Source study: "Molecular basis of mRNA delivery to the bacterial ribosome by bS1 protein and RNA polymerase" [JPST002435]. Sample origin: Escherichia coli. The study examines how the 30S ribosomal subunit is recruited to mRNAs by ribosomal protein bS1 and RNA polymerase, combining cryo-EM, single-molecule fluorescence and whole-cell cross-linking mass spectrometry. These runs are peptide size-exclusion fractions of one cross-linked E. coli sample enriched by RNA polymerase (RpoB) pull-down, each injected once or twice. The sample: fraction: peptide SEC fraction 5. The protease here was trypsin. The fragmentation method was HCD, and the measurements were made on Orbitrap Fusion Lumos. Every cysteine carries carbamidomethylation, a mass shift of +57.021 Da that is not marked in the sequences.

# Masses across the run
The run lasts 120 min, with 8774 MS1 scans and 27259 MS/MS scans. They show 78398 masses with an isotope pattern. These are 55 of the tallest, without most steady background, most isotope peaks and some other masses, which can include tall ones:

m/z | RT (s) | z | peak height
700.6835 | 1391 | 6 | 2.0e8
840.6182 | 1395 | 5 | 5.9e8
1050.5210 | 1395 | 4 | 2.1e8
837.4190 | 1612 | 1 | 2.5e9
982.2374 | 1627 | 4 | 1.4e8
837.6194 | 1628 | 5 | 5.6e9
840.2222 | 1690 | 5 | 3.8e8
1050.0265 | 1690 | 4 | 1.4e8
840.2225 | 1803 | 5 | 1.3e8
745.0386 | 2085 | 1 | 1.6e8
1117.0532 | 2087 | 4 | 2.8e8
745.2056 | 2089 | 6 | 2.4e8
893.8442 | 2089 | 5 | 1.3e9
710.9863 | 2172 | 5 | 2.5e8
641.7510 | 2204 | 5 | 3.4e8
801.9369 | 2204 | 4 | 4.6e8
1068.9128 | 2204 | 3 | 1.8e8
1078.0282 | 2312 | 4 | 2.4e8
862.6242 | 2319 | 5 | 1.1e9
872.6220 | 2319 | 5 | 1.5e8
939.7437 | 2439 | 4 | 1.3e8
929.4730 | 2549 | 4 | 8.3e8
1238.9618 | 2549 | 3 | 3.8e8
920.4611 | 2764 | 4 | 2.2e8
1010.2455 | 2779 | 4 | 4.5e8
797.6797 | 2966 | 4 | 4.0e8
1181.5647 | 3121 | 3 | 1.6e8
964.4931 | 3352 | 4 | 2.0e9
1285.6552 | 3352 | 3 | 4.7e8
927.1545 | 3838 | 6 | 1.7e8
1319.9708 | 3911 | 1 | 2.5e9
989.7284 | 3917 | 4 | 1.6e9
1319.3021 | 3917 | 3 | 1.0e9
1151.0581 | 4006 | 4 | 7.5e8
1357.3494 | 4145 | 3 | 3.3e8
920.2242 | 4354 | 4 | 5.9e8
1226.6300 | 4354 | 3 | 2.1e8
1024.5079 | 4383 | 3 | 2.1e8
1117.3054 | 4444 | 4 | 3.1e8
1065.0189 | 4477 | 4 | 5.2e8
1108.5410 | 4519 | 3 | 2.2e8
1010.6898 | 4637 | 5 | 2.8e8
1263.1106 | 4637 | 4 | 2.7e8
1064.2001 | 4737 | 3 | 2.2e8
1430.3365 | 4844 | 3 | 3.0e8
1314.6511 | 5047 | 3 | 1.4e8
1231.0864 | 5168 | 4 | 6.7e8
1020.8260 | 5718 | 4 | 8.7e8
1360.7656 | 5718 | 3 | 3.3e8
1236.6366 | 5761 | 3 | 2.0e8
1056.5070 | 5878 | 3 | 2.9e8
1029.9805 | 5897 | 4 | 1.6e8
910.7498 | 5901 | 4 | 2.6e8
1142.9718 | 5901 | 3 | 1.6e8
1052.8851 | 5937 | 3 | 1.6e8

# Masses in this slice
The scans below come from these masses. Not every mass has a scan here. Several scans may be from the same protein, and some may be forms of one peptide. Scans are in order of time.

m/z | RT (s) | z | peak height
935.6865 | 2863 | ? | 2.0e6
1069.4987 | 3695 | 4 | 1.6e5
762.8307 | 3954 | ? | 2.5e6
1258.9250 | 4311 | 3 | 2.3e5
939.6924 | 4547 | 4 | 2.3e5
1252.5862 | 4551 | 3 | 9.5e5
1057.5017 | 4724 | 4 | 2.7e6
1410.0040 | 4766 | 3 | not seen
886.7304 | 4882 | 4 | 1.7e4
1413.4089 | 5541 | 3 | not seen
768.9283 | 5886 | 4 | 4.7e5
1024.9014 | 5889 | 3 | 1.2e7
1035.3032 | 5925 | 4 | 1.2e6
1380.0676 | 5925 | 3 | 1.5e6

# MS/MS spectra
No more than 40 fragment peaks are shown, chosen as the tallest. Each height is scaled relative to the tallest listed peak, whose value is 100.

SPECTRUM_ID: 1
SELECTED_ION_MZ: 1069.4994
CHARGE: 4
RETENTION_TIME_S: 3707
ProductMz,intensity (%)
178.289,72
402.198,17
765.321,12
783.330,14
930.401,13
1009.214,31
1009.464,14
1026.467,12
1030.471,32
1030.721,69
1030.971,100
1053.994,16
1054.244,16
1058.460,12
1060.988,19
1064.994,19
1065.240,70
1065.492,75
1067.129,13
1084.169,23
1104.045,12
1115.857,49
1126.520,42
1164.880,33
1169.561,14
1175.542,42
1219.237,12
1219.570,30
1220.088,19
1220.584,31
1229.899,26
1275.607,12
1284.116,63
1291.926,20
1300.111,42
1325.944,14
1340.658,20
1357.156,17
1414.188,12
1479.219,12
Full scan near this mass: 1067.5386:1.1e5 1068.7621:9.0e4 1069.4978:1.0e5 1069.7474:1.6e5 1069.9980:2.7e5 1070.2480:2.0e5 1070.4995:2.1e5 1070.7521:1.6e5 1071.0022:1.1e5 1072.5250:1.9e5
Sequence: GVSGTW(diox)YFGANM(ox)EFIGATMQQTVHAEQSAISHAWLSGEK, probability 40% or other, probability 60%
Protein: Cytidine deaminase (cdd, Q8X648), if the peptide is right
Fragment ions:
402.198  b5
765.321  b7-H2O
783.330  b7
930.401  b8
1030.471  y37^4
1030.721  y37^4+i
1030.971  y37^4+2i
1058.460  b10
1064.994  prec-H2O^4
1065.240  prec-NH3^4
1065.492  prec-NH3^4+i
1104.045  y20^2
1115.857  y31^3
1164.880  y32^3
1169.561  y21^2
1219.237  y33^3
1219.570  y33^3+i
1220.088  y22^2
1220.584  y22^2+i
1275.607  y24-NH3^2
1284.116  y24^2
1291.926  y34^3
1340.658  y25^2
1414.188  y26^2

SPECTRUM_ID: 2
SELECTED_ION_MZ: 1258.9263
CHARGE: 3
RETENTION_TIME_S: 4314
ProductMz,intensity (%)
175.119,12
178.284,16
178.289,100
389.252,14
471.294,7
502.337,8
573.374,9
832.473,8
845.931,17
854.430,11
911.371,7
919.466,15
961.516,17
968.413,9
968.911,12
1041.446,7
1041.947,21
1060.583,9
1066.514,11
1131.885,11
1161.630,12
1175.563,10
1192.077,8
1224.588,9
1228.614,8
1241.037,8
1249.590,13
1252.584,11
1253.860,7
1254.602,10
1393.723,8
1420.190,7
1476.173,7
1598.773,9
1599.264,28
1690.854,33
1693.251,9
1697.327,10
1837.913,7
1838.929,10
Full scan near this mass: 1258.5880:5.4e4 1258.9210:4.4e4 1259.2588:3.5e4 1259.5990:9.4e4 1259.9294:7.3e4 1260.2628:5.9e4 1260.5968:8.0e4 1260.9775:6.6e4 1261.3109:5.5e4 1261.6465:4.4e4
Sequence: GVMVLDDEDRENEGDM(ox)IFPAETMTVEQMALTIR as its M+3 isotope, probability 60% or GVM(ox)VLDDEDRENEGDMIFPAETMTVEQMALTIR as its M+3 isotope, probability 30%
Protein: 3,4-dihydroxy-2-butanone 4-phosphate synthase (ribB, P0A7J1)
Fragment ions for the leading candidate:
175.119  y1
389.252  y3
502.337  y4
573.374  y5
832.473  y7
845.931  y15^2
911.371  b16^2
919.466  y16^2
961.516  y8
1041.446  b18^2
1041.947  b18^2+i
1060.583  y9
1161.630  y10
1393.723  y12
1690.854  y15
1837.913  y16
1838.929  y16+i

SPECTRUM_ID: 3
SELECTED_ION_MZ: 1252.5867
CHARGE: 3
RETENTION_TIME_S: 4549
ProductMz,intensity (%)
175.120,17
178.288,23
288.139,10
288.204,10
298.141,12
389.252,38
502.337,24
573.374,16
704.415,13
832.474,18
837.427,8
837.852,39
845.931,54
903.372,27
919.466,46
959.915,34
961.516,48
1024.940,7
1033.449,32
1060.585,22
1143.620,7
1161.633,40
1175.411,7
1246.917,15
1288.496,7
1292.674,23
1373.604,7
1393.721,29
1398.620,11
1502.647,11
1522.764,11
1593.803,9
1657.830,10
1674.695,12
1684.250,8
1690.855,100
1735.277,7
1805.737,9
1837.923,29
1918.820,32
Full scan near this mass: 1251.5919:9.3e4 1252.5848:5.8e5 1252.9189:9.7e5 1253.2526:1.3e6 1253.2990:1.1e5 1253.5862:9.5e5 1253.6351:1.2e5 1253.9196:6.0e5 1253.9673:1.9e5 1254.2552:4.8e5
Sequence: GVMVLDDEDRENEGDMIFPAETMTVEQMALTIR, probability 99%
Protein: 3,4-dihydroxy-2-butanone 4-phosphate synthase (ribB, P0A7J1)
Fragment ions:
175.120  y1
288.139  b3
288.204  y2
298.141  int PAE
389.252  y3
502.337  y4
573.374  y5
704.415  y6
832.474  y7
837.852  b15^2
845.931  y15^2
903.372  b16^2
919.466  y16^2
959.915  b17^2
961.516  y8
1024.940  b18-NH3^2
1033.449  b18^2
1060.585  y9
1143.620  y10-H2O
1161.633  y10
1246.917  prec-NH3^3
1292.674  y11
1373.604  b12
1393.721  y12
1502.647  b13
1522.764  y13
1593.803  y14
1674.695  b15
1684.250  b30^2
1690.855  y15
1805.737  b16
1837.923  y16
1918.820  b17

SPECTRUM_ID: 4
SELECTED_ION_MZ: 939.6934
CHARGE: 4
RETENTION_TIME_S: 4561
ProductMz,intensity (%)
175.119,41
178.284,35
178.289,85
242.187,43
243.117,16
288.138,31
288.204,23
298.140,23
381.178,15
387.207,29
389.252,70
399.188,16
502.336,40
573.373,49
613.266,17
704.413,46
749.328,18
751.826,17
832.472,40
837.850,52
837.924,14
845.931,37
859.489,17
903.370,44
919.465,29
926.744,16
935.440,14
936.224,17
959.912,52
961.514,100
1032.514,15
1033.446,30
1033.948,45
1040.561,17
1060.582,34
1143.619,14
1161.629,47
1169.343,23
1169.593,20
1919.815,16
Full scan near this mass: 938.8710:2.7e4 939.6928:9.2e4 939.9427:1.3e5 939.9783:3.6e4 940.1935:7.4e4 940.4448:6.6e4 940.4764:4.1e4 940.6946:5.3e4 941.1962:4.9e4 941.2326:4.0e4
Same neutral mass as scan 3, at another charge and at about the same time. The peaks in common include that scan's y5, y6, y7, y8, y9, y10, y15^2 and y16^2.
Sequence: GVMVLDDEDRENEGDMIFPAETMTVEQMALTIR, probability 99%
Protein: 3,4-dihydroxy-2-butanone 4-phosphate synthase (ribB, P0A7J1)
Fragment ions:
175.119  y1
288.138  b3
288.204  y2
298.140  int PAE
387.207  b4
389.252  y3
399.188  int PAET
502.336  y4
573.373  y5
704.413  y6
751.826  b13^2
832.472  y7
837.850  b15^2
845.931  y15^2
903.370  b16^2
919.465  y16^2
935.440  prec-NH3^4
959.912  b17^2
961.514  y8
1032.514  y18-H2O^2
1033.446  b18^2
1033.948  b18^2+i
1060.582  y9
1143.619  y10-H2O
1161.629  y10

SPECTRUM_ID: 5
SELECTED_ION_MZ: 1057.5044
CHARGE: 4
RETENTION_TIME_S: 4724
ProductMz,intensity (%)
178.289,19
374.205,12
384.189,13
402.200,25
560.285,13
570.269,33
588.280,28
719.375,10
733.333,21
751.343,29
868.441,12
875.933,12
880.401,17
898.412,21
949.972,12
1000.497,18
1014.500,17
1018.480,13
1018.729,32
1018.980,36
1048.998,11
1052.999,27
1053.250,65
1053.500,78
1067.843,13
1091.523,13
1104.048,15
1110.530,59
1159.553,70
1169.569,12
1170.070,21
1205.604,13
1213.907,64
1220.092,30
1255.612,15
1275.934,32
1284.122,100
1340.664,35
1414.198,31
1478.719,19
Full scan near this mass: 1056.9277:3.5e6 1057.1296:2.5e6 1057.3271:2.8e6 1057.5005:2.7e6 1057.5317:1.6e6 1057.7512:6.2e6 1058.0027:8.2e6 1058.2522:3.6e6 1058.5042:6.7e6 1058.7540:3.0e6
Sequence: GVSGTWYFGANMEFIGATMQQTVHAEQSAISHAWLSGEK, probability 90%
Protein: Cytidine deaminase (cdd, Q8X648)
Fragment ions:
374.205  a5
384.189  b5-H2O
402.200  b5
560.285  a6
570.269  b6-H2O
588.280  b6
719.375  y6
733.333  b7-H2O
751.343  b7
875.933  y16^2
880.401  b8-H2O
898.412  b8
1014.500  y9
1018.480  y37^4
1018.729  y37^4+i
1018.980  y37^4+2i
1052.999  prec-H2O^4
1053.250  prec-NH3^4
1053.500  prec-NH3^4+i
1067.843  y29^3
1091.523  y30^3
1104.048  y20^2
1110.530  y31^3
1159.553  y32^3
1169.569  y21^2
1170.070  y21^2+i
1213.907  y33^3
1220.092  y22^2
1255.612  y23^2
1275.934  y34^3
1284.122  y24^2
1340.664  y25^2
1414.198  y26^2
1478.719  y27^2

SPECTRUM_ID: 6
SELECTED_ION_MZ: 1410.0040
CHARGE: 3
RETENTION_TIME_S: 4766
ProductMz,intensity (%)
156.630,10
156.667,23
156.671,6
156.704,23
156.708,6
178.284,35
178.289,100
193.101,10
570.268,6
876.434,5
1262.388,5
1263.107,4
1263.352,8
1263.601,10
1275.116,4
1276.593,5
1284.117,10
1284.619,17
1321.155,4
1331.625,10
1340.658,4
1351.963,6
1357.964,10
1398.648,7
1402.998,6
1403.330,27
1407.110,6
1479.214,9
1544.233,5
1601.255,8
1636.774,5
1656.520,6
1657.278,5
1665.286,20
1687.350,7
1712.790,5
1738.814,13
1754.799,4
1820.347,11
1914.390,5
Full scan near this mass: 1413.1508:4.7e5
Sequence: GVSGTWYFGANMEFIGATMQQTVHAEQSAISHAWLSGEK as its M+1 isotope, probability 60% or other, probability 40%
Protein: Cytidine deaminase (cdd, Q8X648), if the peptide is right
Fragment ions:
570.268  b6-H2O
1275.116  y24-H2O^2
1284.117  y24^2
1284.619  y24^2+i
1340.658  y25^2
1544.233  y28^2
1601.255  y29^2
1636.774  y30^2
1665.286  y31^2
1738.814  y32^2
1754.799  b33^2
1820.347  y33^2

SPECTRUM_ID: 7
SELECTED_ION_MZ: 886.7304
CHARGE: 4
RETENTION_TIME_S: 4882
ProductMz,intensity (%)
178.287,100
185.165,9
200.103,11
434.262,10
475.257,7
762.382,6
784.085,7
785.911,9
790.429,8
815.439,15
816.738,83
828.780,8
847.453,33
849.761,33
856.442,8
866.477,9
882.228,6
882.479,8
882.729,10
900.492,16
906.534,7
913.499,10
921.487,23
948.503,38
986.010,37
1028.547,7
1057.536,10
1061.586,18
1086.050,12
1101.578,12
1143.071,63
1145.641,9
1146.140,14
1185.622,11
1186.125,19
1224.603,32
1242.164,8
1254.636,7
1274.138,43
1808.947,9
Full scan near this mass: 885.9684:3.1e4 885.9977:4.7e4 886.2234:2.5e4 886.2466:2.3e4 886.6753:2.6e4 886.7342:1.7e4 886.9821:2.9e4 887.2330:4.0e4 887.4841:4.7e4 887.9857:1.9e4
Sequence: AQLADNLQSALEPILADKYFPALLTGEQVSSLK, probability 90%
Protein: Cytidine deaminase (cdd, Q8X648)
Fragment ions:
200.103  b2
434.262  y4
790.429  y7
847.453  y8
882.228  prec-H2O^4
882.479  prec-NH3^4
882.729  prec-NH3^4+i
948.503  y9
1061.586  y10
1101.578  b20^2
1145.641  y21^2
1146.140  y21^2+i
1185.622  b22^2
1186.125  b22^2+i
1242.164  b23^2
1254.636  b12

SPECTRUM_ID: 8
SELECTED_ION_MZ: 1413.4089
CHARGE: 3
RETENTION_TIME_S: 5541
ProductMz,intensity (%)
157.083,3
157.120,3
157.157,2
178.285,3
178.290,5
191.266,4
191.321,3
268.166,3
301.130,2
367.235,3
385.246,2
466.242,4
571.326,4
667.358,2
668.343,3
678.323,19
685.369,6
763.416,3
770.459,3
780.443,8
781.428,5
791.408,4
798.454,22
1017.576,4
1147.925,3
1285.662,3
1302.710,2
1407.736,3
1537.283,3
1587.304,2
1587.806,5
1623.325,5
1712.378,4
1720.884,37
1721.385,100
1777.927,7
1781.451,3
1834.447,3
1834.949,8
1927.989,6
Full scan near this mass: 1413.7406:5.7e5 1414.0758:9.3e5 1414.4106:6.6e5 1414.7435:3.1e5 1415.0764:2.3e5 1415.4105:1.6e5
Sequence: LATVWNIPVATNVATADFIIQSPHFNDAVDILIPDYQR, probability 90%
Protein: Methylglyoxal synthase (mgsA, P0A732)
Fragment ions:
268.166  b3-H2O
301.130  int WN
367.235  b4-H2O
385.246  b4
466.242  y3
571.326  b5
667.358  b6-H2O
668.343  b6-NH3
678.323  y5
685.369  b6
770.459  a7
780.443  b7-H2O
781.428  b7-NH3
791.408  y6
798.454  b7
1017.576  y8
1302.710  y11
1407.736  prec-NH3^3
1587.304  y28^2
1587.806  y28^2+i
1712.378  y31-NH3^2
1720.884  y31^2
1721.385  y31^2+i
1834.447  y33^2
1834.949  y33^2+i

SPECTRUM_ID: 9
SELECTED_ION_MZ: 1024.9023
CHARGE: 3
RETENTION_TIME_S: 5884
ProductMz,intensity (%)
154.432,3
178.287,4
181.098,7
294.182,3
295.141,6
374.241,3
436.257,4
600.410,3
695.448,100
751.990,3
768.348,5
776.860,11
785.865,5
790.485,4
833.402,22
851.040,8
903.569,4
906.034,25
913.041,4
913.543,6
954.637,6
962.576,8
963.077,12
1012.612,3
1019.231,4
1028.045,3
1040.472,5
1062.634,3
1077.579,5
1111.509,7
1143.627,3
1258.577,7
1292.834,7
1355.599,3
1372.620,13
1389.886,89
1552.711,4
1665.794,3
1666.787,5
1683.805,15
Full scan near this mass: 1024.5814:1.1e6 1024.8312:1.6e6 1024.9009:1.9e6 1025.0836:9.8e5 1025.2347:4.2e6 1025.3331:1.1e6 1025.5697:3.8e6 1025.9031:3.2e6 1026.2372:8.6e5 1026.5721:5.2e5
Sequence: IFSGSYAENAAFNPTLPPLQGALILLNLK, probability 90%
Protein: Cytidine deaminase (cdd, Q8X648)
Fragment ions:
374.241  y3
436.257  int PPLQ
600.410  y5
695.448  y13^2
751.990  y14^2
851.040  y16^2
954.637  y9
1019.231  prec-NH3^3
1040.472  b10
1111.509  b11
1258.577  b12
1292.834  y12
1355.599  b13-NH3
1372.620  b13
1389.886  y13
1552.711  b15-H2O
1665.794  b16-H2O
1666.787  b16-NH3
1683.805  b16

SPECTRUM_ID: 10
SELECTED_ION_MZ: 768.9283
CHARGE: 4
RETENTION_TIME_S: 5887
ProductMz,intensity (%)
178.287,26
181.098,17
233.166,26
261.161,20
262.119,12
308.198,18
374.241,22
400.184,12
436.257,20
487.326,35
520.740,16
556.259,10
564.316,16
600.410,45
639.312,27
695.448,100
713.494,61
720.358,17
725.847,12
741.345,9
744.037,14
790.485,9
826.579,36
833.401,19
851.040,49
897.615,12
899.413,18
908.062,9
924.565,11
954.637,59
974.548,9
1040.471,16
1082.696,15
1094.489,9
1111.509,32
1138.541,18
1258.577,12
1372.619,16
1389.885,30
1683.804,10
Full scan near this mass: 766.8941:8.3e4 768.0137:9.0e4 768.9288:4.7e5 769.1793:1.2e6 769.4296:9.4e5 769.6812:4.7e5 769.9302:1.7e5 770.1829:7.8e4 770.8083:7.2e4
Same neutral mass as scan 9, in a different charge state and at about the same time. Recurring here: scan 9's b13, b16, y3, y5, y9, y13, y13^2 and y16^2.
Sequence: IFSGSYAENAAFNPTLPPLQGALILLNLK, probability 99%
Protein: Cytidine deaminase (cdd, Q8X648)
Fragment ions:
233.166  a2
261.161  b2
262.119  int FN
308.198  int LPP
374.241  y3
436.257  int PPLQ
487.326  y4
564.316  int PPLQGA
600.410  y5
695.448  y13^2
713.494  y6
826.579  y7
851.040  y16^2
897.615  y8
908.062  y17^2
954.637  y9
1040.471  b10
1082.696  y10
1094.489  b11-NH3
1111.509  b11
1258.577  b12
1372.619  b13
1389.885  y13
1683.804  b16

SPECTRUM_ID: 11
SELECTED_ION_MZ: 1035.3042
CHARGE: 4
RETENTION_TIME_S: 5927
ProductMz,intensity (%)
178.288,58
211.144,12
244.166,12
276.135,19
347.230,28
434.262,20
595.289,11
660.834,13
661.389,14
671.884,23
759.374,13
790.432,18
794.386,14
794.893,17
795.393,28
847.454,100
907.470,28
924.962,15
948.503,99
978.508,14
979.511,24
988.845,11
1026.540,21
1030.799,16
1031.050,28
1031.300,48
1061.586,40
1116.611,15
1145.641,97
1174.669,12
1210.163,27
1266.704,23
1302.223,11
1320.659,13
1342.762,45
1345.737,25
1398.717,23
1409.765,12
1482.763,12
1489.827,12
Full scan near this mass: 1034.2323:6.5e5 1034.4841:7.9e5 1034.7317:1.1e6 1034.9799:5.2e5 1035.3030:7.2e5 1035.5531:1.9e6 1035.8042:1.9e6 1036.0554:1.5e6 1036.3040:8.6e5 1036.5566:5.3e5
Compared with scan 7, this peptide measures about 594.30 Da heavier. The peaks in common include scan 7's y4, y7, y8, y9, y10 and y21^2. Shifted by that mass, divided by the ion's charge: that scan's b2 to 794.386 (b7 here), b20^2 to 1398.717 (b25^2 here), b22^2 to 1482.763 (b27^2 here).
Sequence: FQTAFAQLADNLQSALEPILADKYFPALLTGEQVSSLK, probability 99%
Protein: Cytidine deaminase (cdd, Q8X648)
Fragment ions:
211.144  int PI
276.135  b2
347.230  y3
434.262  y4
595.289  b5
661.389  y6
671.884  y13^2
790.432  y7
794.386  b7
847.454  y8
907.470  b8
948.503  y9
978.508  b9
1030.799  prec-H2O^4
1031.050  prec-NH3^4
1031.300  prec-NH3^4+i
1061.586  y10
1145.641  y21^2
1174.669  y11
1210.163  y22^2
1266.704  y23^2
1302.223  y24^2
1320.659  b12
1342.762  y13
1345.737  y25^2
1398.717  b25^2
1409.765  y26^2
1482.763  b27^2
1489.827  y14

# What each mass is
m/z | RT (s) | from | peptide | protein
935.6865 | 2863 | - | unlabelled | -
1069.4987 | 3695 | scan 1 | GVSGTW(diox)YFGANM(ox)EFIGATMQQTVHAEQSAISHAWLSGEK (only a guess) | cdd, if the peptide is right
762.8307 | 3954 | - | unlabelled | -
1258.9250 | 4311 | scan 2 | GVMVLDDEDRENEGDM(ox)IFPAETMTVEQMALTIR as its M+3 isotope (site uncertain) | ribB
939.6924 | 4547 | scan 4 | GVMVLDDEDRENEGDMIFPAETMTVEQMALTIR | ribB
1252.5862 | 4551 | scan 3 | GVMVLDDEDRENEGDMIFPAETMTVEQMALTIR | ribB
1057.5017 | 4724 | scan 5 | GVSGTWYFGANMEFIGATMQQTVHAEQSAISHAWLSGEK | cdd
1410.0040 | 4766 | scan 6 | GVSGTWYFGANMEFIGATMQQTVHAEQSAISHAWLSGEK as its M+1 isotope (uncertain) | cdd, if the peptide is right
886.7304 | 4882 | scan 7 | AQLADNLQSALEPILADKYFPALLTGEQVSSLK | cdd
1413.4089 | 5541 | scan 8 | LATVWNIPVATNVATADFIIQSPHFNDAVDILIPDYQR | mgsA
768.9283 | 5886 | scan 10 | IFSGSYAENAAFNPTLPPLQGALILLNLK | cdd
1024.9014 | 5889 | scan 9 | IFSGSYAENAAFNPTLPPLQGALILLNLK | cdd
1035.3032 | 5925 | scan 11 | FQTAFAQLADNLQSALEPILADKYFPALLTGEQVSSLK | cdd
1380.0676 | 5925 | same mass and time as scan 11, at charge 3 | FQTAFAQLADNLQSALEPILADKYFPALLTGEQVSSLK | cdd

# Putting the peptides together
- Scans 5, 7, 9, 10 and 11: 4 peptides of Cytidine deaminase (cdd, Q8X648). These scans cover residues 5-42, 79-117 and 222-250 of its 294 residues. Scans 1 and 6 may belong here too.